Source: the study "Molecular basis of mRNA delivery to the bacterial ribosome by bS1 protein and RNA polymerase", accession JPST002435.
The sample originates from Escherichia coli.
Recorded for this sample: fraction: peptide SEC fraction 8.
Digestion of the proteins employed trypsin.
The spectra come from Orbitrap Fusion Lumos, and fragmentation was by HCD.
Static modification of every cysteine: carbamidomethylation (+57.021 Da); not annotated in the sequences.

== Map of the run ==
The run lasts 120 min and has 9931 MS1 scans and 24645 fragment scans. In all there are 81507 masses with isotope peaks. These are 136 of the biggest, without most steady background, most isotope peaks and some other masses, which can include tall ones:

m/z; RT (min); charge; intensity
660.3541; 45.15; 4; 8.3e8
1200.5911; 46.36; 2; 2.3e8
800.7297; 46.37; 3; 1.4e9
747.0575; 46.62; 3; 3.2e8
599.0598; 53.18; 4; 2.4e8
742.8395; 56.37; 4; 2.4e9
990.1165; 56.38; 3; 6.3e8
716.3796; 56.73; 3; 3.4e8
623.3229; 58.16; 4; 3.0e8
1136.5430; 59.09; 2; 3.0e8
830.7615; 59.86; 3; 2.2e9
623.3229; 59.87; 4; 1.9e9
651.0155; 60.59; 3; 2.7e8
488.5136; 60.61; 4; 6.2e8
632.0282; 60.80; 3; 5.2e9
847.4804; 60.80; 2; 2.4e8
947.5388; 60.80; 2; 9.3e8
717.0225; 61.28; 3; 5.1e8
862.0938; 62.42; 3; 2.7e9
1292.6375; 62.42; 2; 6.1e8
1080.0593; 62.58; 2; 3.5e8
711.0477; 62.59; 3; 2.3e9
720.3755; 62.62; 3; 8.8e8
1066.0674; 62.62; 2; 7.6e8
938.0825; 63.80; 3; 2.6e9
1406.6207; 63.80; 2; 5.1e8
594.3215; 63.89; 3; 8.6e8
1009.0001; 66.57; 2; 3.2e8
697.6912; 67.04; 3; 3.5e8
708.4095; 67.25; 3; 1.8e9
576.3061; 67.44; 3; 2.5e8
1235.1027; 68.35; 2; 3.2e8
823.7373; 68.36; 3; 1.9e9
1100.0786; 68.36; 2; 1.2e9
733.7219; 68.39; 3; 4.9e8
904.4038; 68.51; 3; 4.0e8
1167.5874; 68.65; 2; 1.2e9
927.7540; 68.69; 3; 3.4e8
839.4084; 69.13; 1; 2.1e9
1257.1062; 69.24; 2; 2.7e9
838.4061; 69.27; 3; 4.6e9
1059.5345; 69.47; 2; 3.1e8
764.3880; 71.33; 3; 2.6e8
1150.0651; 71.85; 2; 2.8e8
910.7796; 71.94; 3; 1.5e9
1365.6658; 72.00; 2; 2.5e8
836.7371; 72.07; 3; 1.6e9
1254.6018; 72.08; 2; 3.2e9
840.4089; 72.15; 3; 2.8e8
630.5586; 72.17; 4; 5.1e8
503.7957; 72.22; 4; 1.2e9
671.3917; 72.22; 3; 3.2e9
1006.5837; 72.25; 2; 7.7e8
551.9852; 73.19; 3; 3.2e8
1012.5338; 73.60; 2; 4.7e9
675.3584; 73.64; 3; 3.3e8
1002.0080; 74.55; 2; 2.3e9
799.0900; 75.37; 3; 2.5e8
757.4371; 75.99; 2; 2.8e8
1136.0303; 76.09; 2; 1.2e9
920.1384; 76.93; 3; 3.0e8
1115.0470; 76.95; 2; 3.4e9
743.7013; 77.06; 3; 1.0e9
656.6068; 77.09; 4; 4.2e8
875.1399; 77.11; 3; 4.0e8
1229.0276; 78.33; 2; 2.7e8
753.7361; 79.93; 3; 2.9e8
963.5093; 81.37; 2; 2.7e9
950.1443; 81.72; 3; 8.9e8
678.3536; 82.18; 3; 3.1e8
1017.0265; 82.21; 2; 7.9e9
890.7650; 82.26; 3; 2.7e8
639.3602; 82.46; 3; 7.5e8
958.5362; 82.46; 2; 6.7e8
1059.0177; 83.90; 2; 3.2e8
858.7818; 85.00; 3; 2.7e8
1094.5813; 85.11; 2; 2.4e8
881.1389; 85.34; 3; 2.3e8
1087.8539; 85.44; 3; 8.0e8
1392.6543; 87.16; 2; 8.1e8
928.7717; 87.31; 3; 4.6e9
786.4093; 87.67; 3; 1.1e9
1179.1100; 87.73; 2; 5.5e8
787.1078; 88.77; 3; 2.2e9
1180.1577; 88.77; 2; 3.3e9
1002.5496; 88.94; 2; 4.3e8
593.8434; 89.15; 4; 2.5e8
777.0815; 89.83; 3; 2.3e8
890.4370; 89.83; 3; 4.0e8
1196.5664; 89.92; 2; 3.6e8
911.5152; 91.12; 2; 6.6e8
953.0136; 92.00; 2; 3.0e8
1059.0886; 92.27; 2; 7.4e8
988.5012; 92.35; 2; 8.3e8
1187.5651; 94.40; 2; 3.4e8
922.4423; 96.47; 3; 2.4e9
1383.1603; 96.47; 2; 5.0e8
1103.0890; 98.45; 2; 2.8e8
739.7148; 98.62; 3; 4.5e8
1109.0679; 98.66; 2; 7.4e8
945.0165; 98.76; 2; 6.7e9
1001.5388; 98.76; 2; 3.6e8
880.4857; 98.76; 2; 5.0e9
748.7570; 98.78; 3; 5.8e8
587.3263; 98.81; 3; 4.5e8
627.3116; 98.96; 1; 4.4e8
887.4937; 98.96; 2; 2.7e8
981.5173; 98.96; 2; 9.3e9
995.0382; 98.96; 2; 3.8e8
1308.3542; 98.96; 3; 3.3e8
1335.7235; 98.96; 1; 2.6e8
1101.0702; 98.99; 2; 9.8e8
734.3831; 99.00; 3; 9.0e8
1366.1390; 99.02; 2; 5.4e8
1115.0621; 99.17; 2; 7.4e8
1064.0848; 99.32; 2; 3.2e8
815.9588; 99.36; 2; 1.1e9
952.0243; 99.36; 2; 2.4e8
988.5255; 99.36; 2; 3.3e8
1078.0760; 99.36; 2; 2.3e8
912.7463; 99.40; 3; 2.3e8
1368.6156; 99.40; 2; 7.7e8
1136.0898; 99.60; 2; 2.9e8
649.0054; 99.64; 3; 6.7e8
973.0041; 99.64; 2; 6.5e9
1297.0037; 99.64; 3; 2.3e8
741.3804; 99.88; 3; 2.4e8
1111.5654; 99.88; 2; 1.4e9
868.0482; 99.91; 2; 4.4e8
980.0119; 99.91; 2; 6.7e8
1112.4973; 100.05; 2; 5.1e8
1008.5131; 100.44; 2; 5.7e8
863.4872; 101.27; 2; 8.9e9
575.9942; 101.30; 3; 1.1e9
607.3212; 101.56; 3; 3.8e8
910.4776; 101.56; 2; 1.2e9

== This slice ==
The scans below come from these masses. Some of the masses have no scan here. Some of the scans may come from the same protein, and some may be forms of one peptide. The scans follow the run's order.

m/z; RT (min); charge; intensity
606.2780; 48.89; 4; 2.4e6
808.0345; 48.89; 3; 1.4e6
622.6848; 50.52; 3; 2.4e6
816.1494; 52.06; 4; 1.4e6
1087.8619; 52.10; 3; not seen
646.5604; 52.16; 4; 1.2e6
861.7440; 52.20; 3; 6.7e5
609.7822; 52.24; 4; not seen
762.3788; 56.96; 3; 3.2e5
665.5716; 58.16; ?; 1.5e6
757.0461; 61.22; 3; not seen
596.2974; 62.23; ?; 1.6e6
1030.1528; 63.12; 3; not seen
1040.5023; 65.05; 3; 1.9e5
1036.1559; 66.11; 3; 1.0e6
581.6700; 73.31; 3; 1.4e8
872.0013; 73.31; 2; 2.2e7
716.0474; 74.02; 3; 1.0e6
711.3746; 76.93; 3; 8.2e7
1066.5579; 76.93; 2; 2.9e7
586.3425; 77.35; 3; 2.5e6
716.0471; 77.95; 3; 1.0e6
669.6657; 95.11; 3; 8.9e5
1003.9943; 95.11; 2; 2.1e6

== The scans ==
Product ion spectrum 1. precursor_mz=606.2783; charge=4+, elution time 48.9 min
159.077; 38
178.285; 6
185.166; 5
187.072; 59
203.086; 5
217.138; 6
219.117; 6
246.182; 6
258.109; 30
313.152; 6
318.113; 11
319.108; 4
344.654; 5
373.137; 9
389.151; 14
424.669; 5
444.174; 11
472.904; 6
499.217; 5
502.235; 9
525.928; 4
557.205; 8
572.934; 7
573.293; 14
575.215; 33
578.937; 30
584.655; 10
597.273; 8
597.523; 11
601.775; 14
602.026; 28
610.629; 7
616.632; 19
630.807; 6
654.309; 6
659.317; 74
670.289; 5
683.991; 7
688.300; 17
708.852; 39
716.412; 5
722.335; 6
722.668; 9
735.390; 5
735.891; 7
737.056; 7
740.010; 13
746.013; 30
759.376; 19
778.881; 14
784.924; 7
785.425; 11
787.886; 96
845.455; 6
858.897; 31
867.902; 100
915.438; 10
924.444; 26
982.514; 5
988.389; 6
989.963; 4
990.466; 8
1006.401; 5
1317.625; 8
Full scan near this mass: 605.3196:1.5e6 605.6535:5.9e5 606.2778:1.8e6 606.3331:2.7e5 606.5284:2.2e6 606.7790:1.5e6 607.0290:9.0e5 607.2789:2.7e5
Putative peptide: GEADAMICGTVGDYHEHFSVVK
Est. probability: 0.99
Protein: NADP-dependent malic enzyme (maeB, P76558)
Assignments: 159.08 = a2, 187.07 = b2, 203.09 = internal AM, 246.18 = y2, 258.11 = b3, 318.11 = internal DAM, 319.11 = internal CGT, 373.14 = b4, 389.15 = internal ADAM, 444.17 = b5, 472.90 = y12(3+), 557.21 = b6-H2O, 573.29 = y9(2+), 575.22 = b6, 578.94 = y15(3+), 601.78 = precursor-H2O(4+), 602.03 = precursor-NH3(4+), 616.63 = y16(3+), 630.81 = y10(2+), 659.32 = y11(2+), 670.29 = b7-H2O, 683.99 = y18(3+), 688.30 = b7, 708.85 = y12(2+), 716.41 = y6, 722.34 = y19(3+), 722.67 = y19(3+) 13C, 746.01 = y20(3+), 759.38 = y13(2+), 778.88 = y14-H2O(2+), 787.89 = y14(2+), 845.46 = y7, 858.90 = y15-H2O(2+), 867.90 = y15(2+), 915.44 = y16-H2O(2+), 924.44 = y16(2+), 982.51 = y8, 988.39 = b10-H2O, 989.96 = y17(2+), 990.47 = y17(2+) 13C, 1006.40 = b10, 1317.63 = y11

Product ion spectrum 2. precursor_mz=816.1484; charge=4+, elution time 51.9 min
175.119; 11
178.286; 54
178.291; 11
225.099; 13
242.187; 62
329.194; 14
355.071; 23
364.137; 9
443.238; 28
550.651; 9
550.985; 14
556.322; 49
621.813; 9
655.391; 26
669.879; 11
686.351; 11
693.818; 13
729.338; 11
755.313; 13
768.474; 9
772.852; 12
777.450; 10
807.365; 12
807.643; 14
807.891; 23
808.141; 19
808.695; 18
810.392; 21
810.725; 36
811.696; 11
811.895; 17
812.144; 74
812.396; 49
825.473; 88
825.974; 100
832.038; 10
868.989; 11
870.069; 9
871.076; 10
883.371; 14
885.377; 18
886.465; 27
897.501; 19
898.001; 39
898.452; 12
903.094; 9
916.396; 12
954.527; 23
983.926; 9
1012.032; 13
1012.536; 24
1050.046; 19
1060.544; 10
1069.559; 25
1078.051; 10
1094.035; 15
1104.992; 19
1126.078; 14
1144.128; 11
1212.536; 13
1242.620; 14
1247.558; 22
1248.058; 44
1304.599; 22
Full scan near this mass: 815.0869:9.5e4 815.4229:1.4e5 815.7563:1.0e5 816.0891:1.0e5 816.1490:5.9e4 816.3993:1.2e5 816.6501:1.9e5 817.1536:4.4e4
Putative peptide: RSHWSEQQQNNDNGSPTLEVDALVLNPGR
Est. probability: 0.90
Protein: Transcriptional regulatory protein CpxR (cpxR, P0AE89)
Assignments: 175.12 = y1, 329.19 = y3, 443.24 = y4, 556.32 = y5, 655.39 = y6, 768.47 = y7, 811.90 = precursor-NH3(4+), 832.04 = b22(3+), 983.93 = b17(2+), 1104.99 = b19(2+), 1247.56 = b22(2+), 1248.06 = b22(2+) 13C

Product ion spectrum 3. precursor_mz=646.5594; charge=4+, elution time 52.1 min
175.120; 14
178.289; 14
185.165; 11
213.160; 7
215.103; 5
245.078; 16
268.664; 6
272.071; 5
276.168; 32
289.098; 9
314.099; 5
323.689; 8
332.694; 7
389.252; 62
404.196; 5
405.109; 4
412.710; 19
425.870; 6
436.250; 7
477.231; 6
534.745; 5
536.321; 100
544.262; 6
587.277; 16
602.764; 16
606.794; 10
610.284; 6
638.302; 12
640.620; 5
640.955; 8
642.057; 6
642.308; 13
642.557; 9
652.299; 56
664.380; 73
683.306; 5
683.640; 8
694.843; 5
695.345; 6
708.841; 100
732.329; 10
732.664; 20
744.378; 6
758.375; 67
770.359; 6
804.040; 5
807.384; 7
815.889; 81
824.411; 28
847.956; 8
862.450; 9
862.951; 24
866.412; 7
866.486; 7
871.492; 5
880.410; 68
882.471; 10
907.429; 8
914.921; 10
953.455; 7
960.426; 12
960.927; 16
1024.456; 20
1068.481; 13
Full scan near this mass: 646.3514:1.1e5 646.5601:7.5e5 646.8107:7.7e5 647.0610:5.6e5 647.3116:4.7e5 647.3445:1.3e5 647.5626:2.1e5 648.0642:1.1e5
Putative peptide: AEHEQQAIHCVLVDECQFLTR
Est. probability: 0.99
Protein: Thymidine kinase (tdk, P0A3L9)
Assignments: 175.12 = y1, 185.17 = internal VL-CO, 213.16 = internal VL, 215.10 = internal VD, 245.08 = internal DE, 268.66 = y4(2+), 276.17 = y2, 289.10 = internal CQ, 323.69 = y5-H2O(2+), 332.69 = y5(2+), 389.25 = y3, 404.20 = y6-NH3(2+), 405.11 = internal DEC, 412.71 = y6(2+), 477.23 = y7(2+), 534.75 = y8(2+), 536.32 = y4, 544.26 = b14(3+), 587.28 = b15(3+), 602.76 = b10(2+), 640.62 = b16(3+), 640.96 = b16(3+) 13C, 642.06 = precursor-H2O(4+), 642.31 = precursor-NH3(4+), 642.56 = precursor-NH3(4+) 13C, 652.30 = b11(2+), 664.38 = y5, 683.31 = b17(3+), 683.64 = b17(3+) 13C, 708.84 = b12(2+), 732.33 = b18(3+), 732.66 = b18(3+) 13C, 758.38 = b13(2+), 807.38 = y6-NH3, 815.89 = b14(2+), 824.41 = y6, 880.41 = b15(2+), 907.43 = b8, 953.46 = y7, 960.43 = b16(2+), 960.93 = b16(2+) 13C, 1024.46 = b17(2+), 1068.48 = y8

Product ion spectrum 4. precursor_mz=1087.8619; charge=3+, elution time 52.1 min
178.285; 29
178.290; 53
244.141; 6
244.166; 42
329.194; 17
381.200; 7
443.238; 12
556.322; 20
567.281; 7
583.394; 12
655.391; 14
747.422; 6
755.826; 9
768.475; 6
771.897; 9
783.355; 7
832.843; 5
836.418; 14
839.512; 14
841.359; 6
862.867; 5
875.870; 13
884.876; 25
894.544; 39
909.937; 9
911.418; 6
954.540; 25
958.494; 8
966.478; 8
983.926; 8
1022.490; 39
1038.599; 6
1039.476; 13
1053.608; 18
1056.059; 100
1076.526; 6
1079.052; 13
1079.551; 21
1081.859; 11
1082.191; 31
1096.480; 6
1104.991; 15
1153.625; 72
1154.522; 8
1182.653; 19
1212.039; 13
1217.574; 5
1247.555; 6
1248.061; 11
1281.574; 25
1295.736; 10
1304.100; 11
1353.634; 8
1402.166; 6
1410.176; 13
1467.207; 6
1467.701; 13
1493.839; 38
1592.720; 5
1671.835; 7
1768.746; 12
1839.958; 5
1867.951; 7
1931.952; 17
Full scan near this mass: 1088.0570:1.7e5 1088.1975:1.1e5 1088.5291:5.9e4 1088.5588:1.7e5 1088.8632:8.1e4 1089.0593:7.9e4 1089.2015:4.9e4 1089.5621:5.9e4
The same neutral mass as scan 2, at another charge and at about the same time. Recurring here: scan 2's b17(2+), b19(2+), b22(2+), y3, y4, y5, y6 and y7.
Putative peptide: RSHWSEQQQNNDNGSPTLEVDALVLNPGR
Est. probability: 0.99
Protein: Transcriptional regulatory protein CpxR (cpxR, P0AE89)
Assignments: 244.14 = b2, 329.19 = y3, 381.20 = b3, 443.24 = y4, 556.32 = y5, 567.28 = b4, 655.39 = y6, 747.42 = y14(2+), 755.83 = b12(2+), 768.48 = y7, 783.36 = b6, 832.84 = b14-NH3(2+), 839.51 = y8, 841.36 = b14(2+), 875.87 = b15-H2O(2+), 884.88 = b15(2+), 911.42 = b7, 954.54 = y9, 983.93 = b17(2+), 1039.48 = b8, 1053.61 = y10, 1081.86 = precursor-H2O(3+), 1082.19 = precursor-NH3(3+), 1096.48 = b19-NH3(2+), 1104.99 = b19(2+), 1154.52 = b20(2+), 1182.65 = y11, 1212.04 = b21(2+), 1247.56 = b22(2+), 1248.06 = b22(2+) 13C, 1281.57 = b10, 1295.74 = y12, 1304.10 = b23(2+), 1353.63 = b24(2+), 1410.18 = b25(2+), 1467.21 = b26(2+), 1467.70 = b26(2+) 13C, 1493.84 = y14, 1768.75 = b15

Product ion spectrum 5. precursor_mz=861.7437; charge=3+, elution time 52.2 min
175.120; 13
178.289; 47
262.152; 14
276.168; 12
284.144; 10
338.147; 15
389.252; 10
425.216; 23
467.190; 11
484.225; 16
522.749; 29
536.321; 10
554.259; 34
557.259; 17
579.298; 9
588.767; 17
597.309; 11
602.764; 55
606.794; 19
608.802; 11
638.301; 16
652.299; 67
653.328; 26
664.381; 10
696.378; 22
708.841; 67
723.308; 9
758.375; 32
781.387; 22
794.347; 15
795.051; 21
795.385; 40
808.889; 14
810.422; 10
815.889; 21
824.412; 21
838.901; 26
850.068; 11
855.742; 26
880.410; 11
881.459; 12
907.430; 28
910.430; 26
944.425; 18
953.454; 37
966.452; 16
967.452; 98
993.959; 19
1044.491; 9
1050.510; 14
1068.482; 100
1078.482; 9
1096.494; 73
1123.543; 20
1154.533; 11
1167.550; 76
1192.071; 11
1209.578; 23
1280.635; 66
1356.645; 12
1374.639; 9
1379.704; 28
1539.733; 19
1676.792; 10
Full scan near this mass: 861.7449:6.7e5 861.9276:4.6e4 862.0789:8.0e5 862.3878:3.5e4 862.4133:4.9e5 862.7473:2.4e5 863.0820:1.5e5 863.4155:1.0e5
The same neutral mass as scan 3, at another charge and at about the same time. The peaks in common include that scan's y1, y2, y3, y4, y5, y6, y7 and y8.
Putative peptide: AEHEQQAIHCVLVDECQFLTR
Est. probability: 0.99
Protein: Thymidine kinase (tdk, P0A3L9)
Assignments: 175.12 = y1, 276.17 = y2, 338.15 = b3, 389.25 = y3, 467.19 = b4, 522.75 = b9(2+), 536.32 = y4, 602.76 = b10(2+), 652.30 = b11(2+), 664.38 = y5, 708.84 = b12(2+), 723.31 = b6, 758.38 = b13(2+), 794.35 = b7, 795.05 = y19(3+), 795.39 = y19(3+) 13C, 815.89 = b14(2+), 824.41 = y6, 838.90 = y13(2+), 855.74 = precursor-H2O(3+), 880.41 = b15(2+), 907.43 = b8, 953.45 = y7, 1044.49 = b9, 1050.51 = y17-NH3(2+), 1068.48 = y8, 1123.54 = y18(2+), 1154.53 = b19(2+), 1167.55 = y9, 1192.07 = y19(2+), 1280.64 = y10, 1379.70 = y11, 1539.73 = y12, 1676.79 = y13

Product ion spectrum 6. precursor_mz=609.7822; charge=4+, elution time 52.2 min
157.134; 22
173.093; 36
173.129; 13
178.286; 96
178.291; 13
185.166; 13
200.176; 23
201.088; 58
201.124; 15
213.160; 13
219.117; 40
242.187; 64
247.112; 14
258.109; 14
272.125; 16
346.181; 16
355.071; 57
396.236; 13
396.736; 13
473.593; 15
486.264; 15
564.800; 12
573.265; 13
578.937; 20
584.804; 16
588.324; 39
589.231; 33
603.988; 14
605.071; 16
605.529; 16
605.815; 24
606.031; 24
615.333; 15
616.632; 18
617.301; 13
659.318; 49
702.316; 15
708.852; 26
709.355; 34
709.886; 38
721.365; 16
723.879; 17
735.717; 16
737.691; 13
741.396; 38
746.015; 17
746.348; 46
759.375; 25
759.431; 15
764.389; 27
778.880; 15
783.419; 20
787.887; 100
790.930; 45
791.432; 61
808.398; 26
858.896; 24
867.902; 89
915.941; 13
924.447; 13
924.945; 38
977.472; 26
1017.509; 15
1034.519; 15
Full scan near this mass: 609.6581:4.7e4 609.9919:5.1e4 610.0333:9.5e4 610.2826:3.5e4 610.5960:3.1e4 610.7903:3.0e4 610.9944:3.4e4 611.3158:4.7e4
Putative peptide: GE[Methyl]ADAMICGTVGDYHEHFSVVK
Est. probability: 0.40
Alternative assignments: none of these, probability 0.60
Protein: NADP-dependent malic enzyme (maeB, P76558), if the peptide is right
Assignments: 173.09 = a2, 173.13 = y3(2+), 201.09 = b2, 258.11 = internal ADA, 272.13 = b3, 578.94 = y15(3+), 589.23 = b6, 605.53 = precursor-NH3(4+), 616.63 = y16(3+), 659.32 = y11(2+), 702.32 = b7, 708.85 = y12(2+), 709.36 = y12(2+) 13C, 746.02 = y20(3+), 759.38 = y13(2+), 778.88 = y14-H2O(2+), 787.89 = y14(2+), 858.90 = y15-H2O(2+), 867.90 = y15(2+), 924.45 = y16(2+)

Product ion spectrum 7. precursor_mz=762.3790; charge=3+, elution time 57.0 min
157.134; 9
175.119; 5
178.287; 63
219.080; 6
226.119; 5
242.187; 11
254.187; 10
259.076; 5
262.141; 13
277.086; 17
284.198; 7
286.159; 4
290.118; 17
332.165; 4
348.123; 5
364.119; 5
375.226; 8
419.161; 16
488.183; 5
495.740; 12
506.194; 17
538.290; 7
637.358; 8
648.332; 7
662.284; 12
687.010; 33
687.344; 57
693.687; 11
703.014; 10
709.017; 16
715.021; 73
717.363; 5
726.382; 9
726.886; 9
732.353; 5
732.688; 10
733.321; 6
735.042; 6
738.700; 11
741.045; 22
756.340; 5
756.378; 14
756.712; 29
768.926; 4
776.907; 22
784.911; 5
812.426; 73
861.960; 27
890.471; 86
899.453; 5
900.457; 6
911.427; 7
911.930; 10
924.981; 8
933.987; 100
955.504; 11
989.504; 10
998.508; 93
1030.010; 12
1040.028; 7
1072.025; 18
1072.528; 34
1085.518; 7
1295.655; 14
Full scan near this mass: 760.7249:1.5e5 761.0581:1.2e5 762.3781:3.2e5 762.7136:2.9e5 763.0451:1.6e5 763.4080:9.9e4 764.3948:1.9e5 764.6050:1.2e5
Putative peptide: AAM[Oxidation]ESGVATRPIADFDVYIDK
Est. probability: 0.99
Protein: NADP-dependent malic enzyme (maeB, P76558)
Assignments: 219.08 = internal AM[Oxidation], 226.12 = b3-CH4SO, 259.08 = internal M[Oxidation]E-H2O, 262.14 = y2, 277.09 = internal M[Oxidation]E, 290.12 = b3, 348.12 = internal AM[Oxidation]E, 364.12 = internal M[Oxidation]ES, 375.23 = y3, 419.16 = b4, 488.18 = b5-H2O, 495.74 = b10(2+), 506.19 = b5, 538.29 = y4, 637.36 = y5, 648.33 = y11(2+), 662.28 = b7, 715.02 = y19(3+), 726.38 = y12(2+), 726.89 = y12(2+) 13C, 733.32 = b8, 738.70 = y20(3+), 741.05 = precursor-CH4SO(3+), 756.38 = precursor-H2O(3+), 756.71 = precursor-H2O(3+) 13C, 776.91 = y13(2+), 812.43 = y14(2+), 861.96 = y15(2+), 890.47 = y16(2+), 899.45 = y7, 924.98 = y17-H2O(2+), 933.99 = y17(2+), 989.50 = y18-H2O(2+), 998.51 = y18(2+), 1040.03 = y19-CH4SO(2+), 1072.03 = y19(2+), 1072.53 = y19(2+) 13C, 1085.52 = y9, 1295.66 = y11

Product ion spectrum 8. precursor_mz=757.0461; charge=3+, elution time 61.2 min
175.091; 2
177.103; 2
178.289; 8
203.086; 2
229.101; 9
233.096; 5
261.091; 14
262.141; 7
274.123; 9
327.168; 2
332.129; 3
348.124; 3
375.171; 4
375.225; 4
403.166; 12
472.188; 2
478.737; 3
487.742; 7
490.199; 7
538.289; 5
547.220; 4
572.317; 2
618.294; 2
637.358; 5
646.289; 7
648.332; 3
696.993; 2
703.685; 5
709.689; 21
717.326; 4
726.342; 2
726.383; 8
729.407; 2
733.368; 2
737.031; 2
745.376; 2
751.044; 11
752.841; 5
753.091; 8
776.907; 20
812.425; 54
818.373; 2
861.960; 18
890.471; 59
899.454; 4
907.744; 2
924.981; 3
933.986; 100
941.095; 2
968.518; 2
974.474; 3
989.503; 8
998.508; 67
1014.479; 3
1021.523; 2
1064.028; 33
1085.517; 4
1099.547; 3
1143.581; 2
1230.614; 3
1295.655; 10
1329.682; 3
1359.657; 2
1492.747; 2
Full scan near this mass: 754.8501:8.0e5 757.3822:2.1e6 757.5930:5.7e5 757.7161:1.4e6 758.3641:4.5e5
Compared with scan 7, this peptide measures about 16.00 Da lighter. Recurring here: that scan's y11(2+), y12(2+), y13(2+), y14(2+), y15(2+), y16(2+), y17(2+) and y18(2+). Shifted by that mass: that scan's b3 to 274.12, b4 to 403.17, b5 to 490.20, b7 to 646.29, b8 to 717.33.
Putative peptide: AAMESGVATRPIADFDVYIDK
Est. probability: 0.99
Protein: NADP-dependent malic enzyme (maeB, P76558)
Assignments: 175.09 = internal AM-CO, 203.09 = internal AM, 233.10 = internal ME-CO, 261.09 = internal ME, 262.14 = y2, 274.12 = b3, 332.13 = internal AME, 348.12 = internal MES, 375.17 = a4, 375.23 = y3, 403.17 = b4, 472.19 = b5-H2O, 478.74 = b10-H2O(2+), 487.74 = b10(2+), 490.20 = b5, 538.29 = y4, 547.22 = b6, 618.29 = a7, 637.36 = y5, 646.29 = b7, 648.33 = y11(2+), 709.69 = y19(3+), 717.33 = b8, 726.38 = y12(2+), 733.37 = y20(3+), 751.04 = precursor-H2O(3+), 776.91 = y13(2+), 812.43 = y14(2+), 818.37 = b9, 861.96 = y15(2+), 890.47 = y16(2+), 899.45 = y7, 924.98 = y17-H2O(2+), 933.99 = y17(2+), 974.47 = b10, 989.50 = y18-H2O(2+), 998.51 = y18(2+), 1014.48 = y8, 1064.03 = y19(2+), 1085.52 = y9, 1099.55 = y20(2+), 1295.66 = y11

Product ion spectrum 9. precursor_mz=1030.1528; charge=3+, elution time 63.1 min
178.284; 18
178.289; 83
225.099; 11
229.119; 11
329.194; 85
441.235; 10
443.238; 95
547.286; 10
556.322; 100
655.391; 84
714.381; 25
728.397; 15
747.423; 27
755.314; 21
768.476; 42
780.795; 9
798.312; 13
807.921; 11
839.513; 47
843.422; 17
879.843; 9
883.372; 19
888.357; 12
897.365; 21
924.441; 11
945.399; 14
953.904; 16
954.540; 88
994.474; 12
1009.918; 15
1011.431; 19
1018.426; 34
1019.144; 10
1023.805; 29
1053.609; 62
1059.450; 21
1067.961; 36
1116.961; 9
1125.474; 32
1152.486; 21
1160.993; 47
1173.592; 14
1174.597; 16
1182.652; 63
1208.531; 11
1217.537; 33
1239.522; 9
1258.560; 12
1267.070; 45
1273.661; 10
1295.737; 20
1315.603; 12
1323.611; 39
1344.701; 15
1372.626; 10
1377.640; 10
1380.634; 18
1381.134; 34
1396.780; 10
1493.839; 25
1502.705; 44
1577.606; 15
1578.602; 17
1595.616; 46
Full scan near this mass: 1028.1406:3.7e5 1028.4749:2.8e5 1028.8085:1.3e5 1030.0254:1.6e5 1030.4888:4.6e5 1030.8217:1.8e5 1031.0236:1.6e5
Relative to scan 4, this peptide measures about 173.13 Da lighter. The peaks in common include scan 4's y7, y8, y9, y10, y11, y12, y14 and y14(2+). Moved by the same mass, divided by the ion's charge: that scan's b15 to 1595.62 (b14 here), b15(2+) to 798.31 (b14(2+) here), b17(2+) to 897.37 (b16(2+) here), b19(2+) to 1018.43 (b18(2+) here), b20(2+) to 1067.96 (b19(2+) here).
Putative peptide: SHWSEQQQNNDN[Ammonia-loss]GSPTLEVDALVLNPGR
Est. probability: 0.55
Alternative assignments: SHWSEQQQNN[Ammonia-loss]DNGSPTLEVDALVLNPGR, probability 0.15; none of these, probability 0.30
The fragments leave the site open.
Protein: Transcriptional regulatory protein CpxR (cpxR, P0AE89), if the peptide is right
Assignments under the best match: 225.10 = b2, 229.12 = internal EV, 329.19 = y3, 441.24 = internal PTLE, 443.24 = y4, 556.32 = y5, 655.39 = y6, 747.42 = y14(2+), 755.31 = b6, 768.48 = y7, 798.31 = b14(2+), 839.51 = y8, 883.37 = b7, 888.36 = b16-H2O(2+), 897.37 = b16(2+), 945.40 = b17-NH3(2+), 953.90 = b17(2+), 954.54 = y9, 1009.92 = b18-NH3(2+), 1011.43 = b8, 1018.43 = b18(2+), 1053.61 = y10, 1059.45 = b19-NH3(2+), 1067.96 = b19(2+), 1116.96 = b20-NH3(2+), 1125.47 = b9, 1152.49 = b21-NH3(2+), 1160.99 = b21(2+), 1182.65 = y11, 1208.53 = b22-H2O(2+), 1217.54 = b22(2+), 1239.52 = b10, 1258.56 = b23-NH3(2+), 1267.07 = b23(2+), 1295.74 = y12, 1323.61 = b24(2+), 1380.63 = b25(2+), 1381.13 = b25(2+) 13C, 1396.78 = y13, 1493.84 = y14, 1577.61 = b14-H2O, 1578.60 = b14-NH3, 1595.62 = b14

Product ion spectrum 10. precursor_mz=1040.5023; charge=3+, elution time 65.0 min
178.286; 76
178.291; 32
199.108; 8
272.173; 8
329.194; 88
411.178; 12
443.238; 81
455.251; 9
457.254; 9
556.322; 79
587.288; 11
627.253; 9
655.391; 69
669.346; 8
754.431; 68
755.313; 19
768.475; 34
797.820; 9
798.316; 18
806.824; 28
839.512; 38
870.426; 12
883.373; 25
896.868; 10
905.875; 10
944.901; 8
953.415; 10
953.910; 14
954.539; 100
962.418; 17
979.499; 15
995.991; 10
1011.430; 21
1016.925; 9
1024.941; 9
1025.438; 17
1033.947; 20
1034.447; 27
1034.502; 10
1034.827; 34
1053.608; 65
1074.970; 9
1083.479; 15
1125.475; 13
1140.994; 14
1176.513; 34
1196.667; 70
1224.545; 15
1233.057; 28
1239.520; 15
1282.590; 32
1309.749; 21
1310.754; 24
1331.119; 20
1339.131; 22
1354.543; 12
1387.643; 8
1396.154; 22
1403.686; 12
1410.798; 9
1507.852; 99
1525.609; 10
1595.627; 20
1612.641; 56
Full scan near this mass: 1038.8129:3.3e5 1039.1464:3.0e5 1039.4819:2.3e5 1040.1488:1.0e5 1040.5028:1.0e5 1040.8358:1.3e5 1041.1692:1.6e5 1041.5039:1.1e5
Compared with scan 4, this peptide measures about 142.08 Da lighter. Shared peaks include scan 4's y3, y4, y5, y6, y7, y8, y9 and y10. Moved by the same mass, divided by the ion's charge: that scan's b19(2+) to 1033.95 (b18(2+) here), b20(2+) to 1083.48 (b19(2+) here), b21(2+) to 1140.99 (b20(2+) here), b22(2+) to 1176.51 (b21(2+) here), b23(2+) to 1233.06 (b22(2+) here).
Putative peptide: SHWSEQQQNNDNGSPTLE[Methyl]VDALVLNPGR
Est. probability: 0.90
Protein: Transcriptional regulatory protein CpxR (cpxR, P0AE89)
Assignments: 199.11 = internal PT, 329.19 = y3, 411.18 = b3, 443.24 = y4, 455.25 = internal PTLE[Methyl], 556.32 = y5, 627.25 = b5, 655.39 = y6, 669.35 = internal PTLE[Methyl]VD, 754.43 = y14(2+), 755.31 = b6, 768.48 = y7, 797.82 = b14-H2O(2+), 798.32 = b14-NH3(2+), 806.82 = b14(2+), 839.51 = y8, 883.37 = b7, 896.87 = b16-H2O(2+), 905.88 = b16(2+), 953.42 = b17-H2O(2+), 953.91 = b17-NH3(2+), 954.54 = y9, 962.42 = b17(2+), 1011.43 = b8, 1024.94 = b18-H2O(2+), 1025.44 = b18-NH3(2+), 1033.95 = b18(2+), 1034.45 = b18(2+) 13C, 1034.50 = precursor-H2O(3+), 1034.83 = precursor-NH3(3+), 1053.61 = y10, 1074.97 = b19-NH3(2+), 1083.48 = b19(2+), 1125.48 = b9, 1140.99 = b20(2+), 1176.51 = b21(2+), 1196.67 = y11, 1224.55 = b22-NH3(2+), 1233.06 = b22(2+), 1239.52 = b10, 1282.59 = b23(2+), 1309.75 = y12, 1310.75 = y12 13C, 1339.13 = b24(2+), 1354.54 = b11, 1387.64 = b25-NH3(2+), 1396.15 = b25(2+), 1410.80 = y13, 1507.85 = y14, 1525.61 = b13, 1595.63 = b14-NH3, 1612.64 = b14

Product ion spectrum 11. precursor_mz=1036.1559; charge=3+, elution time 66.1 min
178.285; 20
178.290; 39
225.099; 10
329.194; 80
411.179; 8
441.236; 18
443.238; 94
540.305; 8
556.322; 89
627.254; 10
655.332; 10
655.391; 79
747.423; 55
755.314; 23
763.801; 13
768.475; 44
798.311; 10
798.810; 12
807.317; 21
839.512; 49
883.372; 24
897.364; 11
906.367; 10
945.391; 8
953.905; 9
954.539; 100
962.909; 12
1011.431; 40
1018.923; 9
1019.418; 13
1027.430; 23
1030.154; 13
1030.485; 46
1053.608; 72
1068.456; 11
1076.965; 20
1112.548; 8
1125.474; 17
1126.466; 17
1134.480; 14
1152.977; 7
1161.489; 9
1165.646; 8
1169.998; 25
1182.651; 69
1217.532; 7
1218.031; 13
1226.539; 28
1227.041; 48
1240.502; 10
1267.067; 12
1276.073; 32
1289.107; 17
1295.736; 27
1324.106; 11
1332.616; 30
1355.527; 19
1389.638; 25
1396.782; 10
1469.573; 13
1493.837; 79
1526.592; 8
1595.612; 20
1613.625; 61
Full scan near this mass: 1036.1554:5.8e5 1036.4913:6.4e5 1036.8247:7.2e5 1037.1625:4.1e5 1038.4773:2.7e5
Compared with scan 10, the neutral mass is about 13.04 Da lighter. Shared peaks include scan 10's y3, y4, y5, y6, y7, y8, y9 and y10. Moved by the same mass, divided by the ion's charge: scan 10's b18(2+) to 1027.43, b19(2+) to 1076.97, b20(2+) to 1134.48, b21(2+) to 1170.00, b22(2+) to 1226.54.
Putative peptide: SHWSEQQQNN[Deamidated]DNGSPTLEVDALVLNPGR
Est. probability: 0.65
Alternative assignments: SHWSEQQQN[Deamidated]NDNGSPTLEVDALVLNPGR, probability 0.30
The fragments leave the site open.
Protein: Transcriptional regulatory protein CpxR (cpxR, P0AE89)
Assignments under the best match: 225.10 = b2, 329.19 = y3, 411.18 = b3, 441.24 = internal PTLE, 443.24 = y4, 540.31 = internal PTLEV, 556.32 = y5, 627.25 = b5, 655.33 = internal PTLEVD, 655.39 = y6, 747.42 = y14(2+), 755.31 = b6, 763.80 = b13(2+), 768.48 = y7, 798.31 = b14-H2O(2+), 798.81 = b14-NH3(2+), 807.32 = b14(2+), 839.51 = y8, 883.37 = b7, 897.36 = b16-H2O(2+), 906.37 = b16(2+), 953.91 = b17-H2O(2+), 954.54 = y9, 962.91 = b17(2+), 1011.43 = b8, 1018.92 = b18-NH3(2+), 1019.42 = b18-NH3(2+) 13C, 1027.43 = b18(2+), 1030.15 = precursor-H2O(3+), 1030.49 = precursor-NH3(3+), 1053.61 = y10, 1068.46 = b19-NH3(2+), 1076.97 = b19(2+), 1112.55 = y21(2+), 1125.47 = b9, 1134.48 = b20(2+), 1161.49 = b21-NH3(2+), 1170.00 = b21(2+), 1182.65 = y11, 1217.53 = b22-H2O(2+), 1218.03 = b22-NH3(2+), 1226.54 = b22(2+), 1227.04 = b22(2+) 13C, 1240.50 = b10, 1267.07 = b23-H2O(2+), 1276.07 = b23(2+), 1295.74 = y12, 1324.11 = b24-NH3(2+), 1332.62 = b24(2+), 1355.53 = b11, 1389.64 = b25(2+), 1396.78 = y13, 1469.57 = b12, 1493.84 = y14, 1526.59 = b13, 1595.61 = b14-H2O, 1613.63 = b14

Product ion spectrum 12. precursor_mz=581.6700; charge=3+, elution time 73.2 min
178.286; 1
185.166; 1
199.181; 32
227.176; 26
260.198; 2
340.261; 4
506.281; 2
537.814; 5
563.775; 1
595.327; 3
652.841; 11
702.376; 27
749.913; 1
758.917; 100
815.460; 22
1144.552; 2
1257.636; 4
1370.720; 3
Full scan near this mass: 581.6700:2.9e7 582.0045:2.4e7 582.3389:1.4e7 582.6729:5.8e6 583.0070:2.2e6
Putative peptide: ILLVDDDRELTSLLK
Est. probability: 0.99
Protein: Transcriptional regulatory protein CpxR (cpxR, P0AE89)
Assignments: 199.18 = a2, 227.18 = b2, 260.20 = y2, 340.26 = b3, 506.28 = y13(3+), 537.81 = y9(2+), 595.33 = y10(2+), 652.84 = y11(2+), 702.38 = y12(2+), 749.91 = y13-H2O(2+), 758.92 = y13(2+), 815.46 = y14(2+), 1370.72 = b12

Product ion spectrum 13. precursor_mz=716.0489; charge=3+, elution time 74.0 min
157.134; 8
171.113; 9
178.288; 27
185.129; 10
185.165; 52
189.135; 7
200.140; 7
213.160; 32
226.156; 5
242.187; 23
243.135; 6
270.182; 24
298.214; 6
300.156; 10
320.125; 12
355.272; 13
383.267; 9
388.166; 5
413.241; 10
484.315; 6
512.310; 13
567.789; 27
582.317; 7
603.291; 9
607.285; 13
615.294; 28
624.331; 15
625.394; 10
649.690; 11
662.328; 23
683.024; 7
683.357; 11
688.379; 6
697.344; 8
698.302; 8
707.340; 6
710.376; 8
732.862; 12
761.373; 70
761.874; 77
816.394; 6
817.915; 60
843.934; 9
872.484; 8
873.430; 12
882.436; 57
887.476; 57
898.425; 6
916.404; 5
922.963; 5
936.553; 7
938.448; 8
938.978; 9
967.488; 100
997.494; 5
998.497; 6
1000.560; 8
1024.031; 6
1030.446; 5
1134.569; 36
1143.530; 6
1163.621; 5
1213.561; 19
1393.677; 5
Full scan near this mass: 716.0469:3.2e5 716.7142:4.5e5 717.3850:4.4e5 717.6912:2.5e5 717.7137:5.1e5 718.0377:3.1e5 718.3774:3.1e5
Putative peptide: VLGLELGADDYLPKPFNDR[Methyl]
Est. probability: 0.60
Alternative assignments: VLGLELGADDYLPKPFND[Methyl]R, probability 0.30
The fragments leave the site open.
Protein: Transcriptional regulatory protein CpxR (cpxR, P0AE89)
Assignments under the best match: 171.11 = internal LG, 185.17 = a2, 189.14 = y1, 213.16 = b2, 226.16 = internal PK, 242.19 = a3, 243.14 = internal LE, 270.18 = b3, 300.16 = internal GLE, 355.27 = a4, 383.27 = b4, 413.24 = internal LGLE, 484.32 = a5, 512.31 = b5, 582.32 = y9(2+), 625.39 = b6, 662.33 = y5, 683.02 = y18(3+), 683.36 = y18(3+) 13C, 697.34 = y11(2+), 710.38 = precursor-NH3(3+), 732.86 = y12(2+), 761.37 = y13(2+), 761.87 = y13(2+) 13C, 817.92 = y14(2+), 873.43 = y15-H2O(2+), 882.44 = y15(2+), 887.48 = y7, 938.98 = y16(2+), 967.49 = y17(2+), 1000.56 = y8, 1024.03 = y18(2+), 1163.62 = y9, 1393.68 = y11

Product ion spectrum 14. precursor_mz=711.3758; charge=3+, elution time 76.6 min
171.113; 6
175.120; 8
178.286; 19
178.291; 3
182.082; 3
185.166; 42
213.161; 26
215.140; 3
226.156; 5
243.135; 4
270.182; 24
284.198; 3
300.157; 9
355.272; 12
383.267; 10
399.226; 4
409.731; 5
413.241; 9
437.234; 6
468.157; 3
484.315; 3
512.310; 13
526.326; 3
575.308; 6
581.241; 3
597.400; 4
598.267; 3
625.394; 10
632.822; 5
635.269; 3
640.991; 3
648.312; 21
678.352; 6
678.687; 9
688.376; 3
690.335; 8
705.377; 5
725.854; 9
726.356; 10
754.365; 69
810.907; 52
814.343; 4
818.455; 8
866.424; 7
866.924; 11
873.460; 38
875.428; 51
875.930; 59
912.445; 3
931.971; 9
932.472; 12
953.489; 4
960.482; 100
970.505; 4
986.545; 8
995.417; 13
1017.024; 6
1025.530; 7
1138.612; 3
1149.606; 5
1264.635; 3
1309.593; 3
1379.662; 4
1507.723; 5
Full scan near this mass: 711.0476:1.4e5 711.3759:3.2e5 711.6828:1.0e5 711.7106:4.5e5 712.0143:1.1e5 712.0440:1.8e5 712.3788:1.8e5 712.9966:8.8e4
Putative peptide: VLGLELGADDYLPKPFNDR
Est. probability: 0.99
Protein: Transcriptional regulatory protein CpxR (cpxR, P0AE89)
Assignments: 171.11 = internal LG, 175.12 = y1, 185.17 = a2, 213.16 = b2, 215.14 = internal LE-CO, 226.16 = internal PK, 243.14 = internal LE, 270.18 = b3, 284.20 = internal LGL, 300.16 = internal GLE, 355.27 = a4, 383.27 = b4, 413.24 = internal LGLE, 437.23 = y7(2+), 484.32 = a5, 512.31 = b5, 575.31 = y9(2+), 597.40 = a6, 625.39 = b6, 632.82 = y10(2+), 648.31 = y5, 678.35 = y18(3+), 678.69 = y18(3+) 13C, 690.34 = y11(2+), 705.38 = precursor-H2O(3+), 725.85 = y12(2+), 726.36 = y12(2+) 13C, 754.37 = y13(2+), 810.91 = y14(2+), 866.42 = y15-H2O(2+), 866.92 = y15-H2O(2+) 13C, 873.46 = y7, 875.43 = y15(2+), 875.93 = y15(2+) 13C, 931.97 = y16(2+), 932.47 = y16(2+) 13C, 960.48 = y17(2+), 970.51 = b18-H2O(2+), 986.55 = y8, 1017.02 = y18(2+), 1149.61 = y9, 1264.64 = y10, 1379.66 = y11, 1507.72 = y13

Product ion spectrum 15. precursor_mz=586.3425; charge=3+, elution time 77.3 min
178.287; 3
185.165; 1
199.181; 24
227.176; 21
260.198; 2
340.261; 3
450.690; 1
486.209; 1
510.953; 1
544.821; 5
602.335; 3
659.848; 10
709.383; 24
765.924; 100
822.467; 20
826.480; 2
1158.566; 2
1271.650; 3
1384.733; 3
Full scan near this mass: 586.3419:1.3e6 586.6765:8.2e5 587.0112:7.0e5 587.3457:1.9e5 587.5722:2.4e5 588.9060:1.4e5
Putative peptide: ILLVDDDRE[Methyl]LTSLLK
Est. probability: 0.45
Alternative assignments: ILLVDDDR[Methyl]ELTSLLK, probability 0.25; ILLVDDD[Methyl]RELTSLLK, probability 0.20; none of these, probability 0.10
The fragments leave the site open.
Protein: Transcriptional regulatory protein CpxR (cpxR, P0AE89)
Assignments under the best match: 199.18 = a2, 227.18 = b2, 260.20 = y2, 340.26 = b3, 510.95 = y13(3+), 544.82 = y9(2+), 602.34 = y10(2+), 659.85 = y11(2+), 709.38 = y12(2+), 765.92 = y13(2+), 822.47 = y14(2+), 1384.73 = b12

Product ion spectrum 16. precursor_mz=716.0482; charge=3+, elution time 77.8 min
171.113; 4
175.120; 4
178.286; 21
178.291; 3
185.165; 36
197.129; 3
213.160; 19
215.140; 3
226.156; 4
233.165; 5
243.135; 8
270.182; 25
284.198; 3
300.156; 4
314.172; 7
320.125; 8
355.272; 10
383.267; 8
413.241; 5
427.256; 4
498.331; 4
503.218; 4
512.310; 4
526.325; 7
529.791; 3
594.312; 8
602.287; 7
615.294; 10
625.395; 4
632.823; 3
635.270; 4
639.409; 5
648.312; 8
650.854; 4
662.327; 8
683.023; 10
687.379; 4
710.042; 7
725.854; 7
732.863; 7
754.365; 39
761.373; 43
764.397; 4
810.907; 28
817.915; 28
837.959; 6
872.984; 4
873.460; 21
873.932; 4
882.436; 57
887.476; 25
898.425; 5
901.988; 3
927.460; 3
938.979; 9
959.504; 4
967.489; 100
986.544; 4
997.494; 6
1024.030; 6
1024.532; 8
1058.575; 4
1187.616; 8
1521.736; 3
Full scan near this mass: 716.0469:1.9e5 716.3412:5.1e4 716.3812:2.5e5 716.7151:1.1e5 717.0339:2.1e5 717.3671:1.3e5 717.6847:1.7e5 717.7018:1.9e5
Putative peptide: no confident match

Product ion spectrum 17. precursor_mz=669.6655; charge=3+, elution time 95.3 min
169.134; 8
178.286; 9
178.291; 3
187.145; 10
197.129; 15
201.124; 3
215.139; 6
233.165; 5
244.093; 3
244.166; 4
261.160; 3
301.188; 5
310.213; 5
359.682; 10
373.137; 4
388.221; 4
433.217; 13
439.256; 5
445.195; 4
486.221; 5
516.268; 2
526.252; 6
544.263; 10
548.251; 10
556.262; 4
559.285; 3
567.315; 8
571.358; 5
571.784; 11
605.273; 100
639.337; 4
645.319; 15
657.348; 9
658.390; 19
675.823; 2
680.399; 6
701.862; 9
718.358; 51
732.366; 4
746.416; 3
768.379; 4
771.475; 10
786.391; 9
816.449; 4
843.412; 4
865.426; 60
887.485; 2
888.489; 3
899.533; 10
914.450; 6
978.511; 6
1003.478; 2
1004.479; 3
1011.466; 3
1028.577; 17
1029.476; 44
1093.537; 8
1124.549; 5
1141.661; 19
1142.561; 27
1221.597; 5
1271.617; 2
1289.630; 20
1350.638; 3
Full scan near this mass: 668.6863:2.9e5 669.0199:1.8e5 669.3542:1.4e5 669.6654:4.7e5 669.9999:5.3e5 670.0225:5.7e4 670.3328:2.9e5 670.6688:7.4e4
Putative peptide: TLDDVIEGADIFLGCSGPK
Est. probability: 0.99
Protein: NADP-dependent malic enzyme (maeB, P76558)
Assignments: 187.15 = a2, 197.13 = b2-H2O, 215.14 = b2, 233.17 = internal IF-CO, 244.09 = internal GAD, 244.17 = y2, 261.16 = internal IF, 301.19 = y3, 359.68 = y7(2+), 373.14 = internal EGAD, 388.22 = y4, 433.22 = y8(2+), 445.20 = b4, 516.27 = a5, 526.25 = b5-H2O, 544.26 = b5, 548.25 = y5, 605.27 = y6, 639.34 = b6-H2O, 657.35 = b6, 675.82 = y13(2+), 718.36 = y7, 732.37 = y14(2+), 768.38 = b7-H2O, 786.39 = b7, 843.41 = b8, 865.43 = y8, 914.45 = b9, 978.51 = y9, 1011.47 = b10-H2O, 1029.48 = b10, 1093.54 = y10, 1124.55 = b11-H2O, 1142.56 = b11, 1221.60 = y12, 1271.62 = b12-H2O, 1289.63 = b12, 1350.64 = y13

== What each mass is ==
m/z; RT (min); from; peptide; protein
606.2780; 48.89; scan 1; GEADAMICGTVGDYHEHFSVVK; maeB
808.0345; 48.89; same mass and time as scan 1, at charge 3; GEADAMICGTVGDYHEHFSVVK; maeB
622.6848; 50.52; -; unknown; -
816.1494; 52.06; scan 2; RSHWSEQQQNNDNGSPTLEVDALVLNPGR; cpxR
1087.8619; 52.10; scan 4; RSHWSEQQQNNDNGSPTLEVDALVLNPGR; cpxR
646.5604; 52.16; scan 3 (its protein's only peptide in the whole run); AEHEQQAIHCVLVDECQFLTR; tdk (rests on one peptide)
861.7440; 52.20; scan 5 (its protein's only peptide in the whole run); AEHEQQAIHCVLVDECQFLTR; tdk (rests on one peptide)
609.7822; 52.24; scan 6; GE[Methyl]ADAMICGTVGDYHEHFSVVK (only a guess); maeB, if the peptide is right
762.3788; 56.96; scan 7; AAM[Oxidation]ESGVATRPIADFDVYIDK; maeB
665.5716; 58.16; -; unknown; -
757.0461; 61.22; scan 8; AAMESGVATRPIADFDVYIDK; maeB
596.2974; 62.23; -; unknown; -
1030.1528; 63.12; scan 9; SHWSEQQQNNDN[Ammonia-loss]GSPTLEVDALVLNPGR (uncertain); cpxR, if the peptide is right
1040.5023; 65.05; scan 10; SHWSEQQQNNDNGSPTLE[Methyl]VDALVLNPGR; cpxR
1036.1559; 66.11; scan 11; SHWSEQQQNN[Deamidated]DNGSPTLEVDALVLNPGR (site uncertain); cpxR
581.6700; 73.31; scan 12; ILLVDDDRELTSLLK; cpxR
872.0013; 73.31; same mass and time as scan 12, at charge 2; ILLVDDDRELTSLLK; cpxR
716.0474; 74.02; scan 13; VLGLELGADDYLPKPFNDR[Methyl] (site uncertain); cpxR
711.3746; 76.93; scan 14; VLGLELGADDYLPKPFNDR; cpxR
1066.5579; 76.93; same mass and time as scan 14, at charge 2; VLGLELGADDYLPKPFNDR; cpxR
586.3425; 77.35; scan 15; ILLVDDDRE[Methyl]LTSLLK (site uncertain); cpxR
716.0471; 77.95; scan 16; unknown; -
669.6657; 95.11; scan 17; TLDDVIEGADIFLGCSGPK; maeB
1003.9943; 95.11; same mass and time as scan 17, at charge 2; TLDDVIEGADIFLGCSGPK; maeB

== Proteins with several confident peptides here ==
- Scans 1, 7, 8 and 17: 3 peptides of NADP-dependent malic enzyme (maeB, P76558). These scans cover residues 249-267, 399-419 and 547-568 of its 759 residues. Scan 6 may belong here too.
- Scans 2, 4, 10, 11, 12, 13, 14 and 15: 4 peptides of Transcriptional regulatory protein CpxR (cpxR, P0AE89). These scans cover residues 4-18, 87-105 and 117-145 of its 232 residues. Scan 9 may belong here too.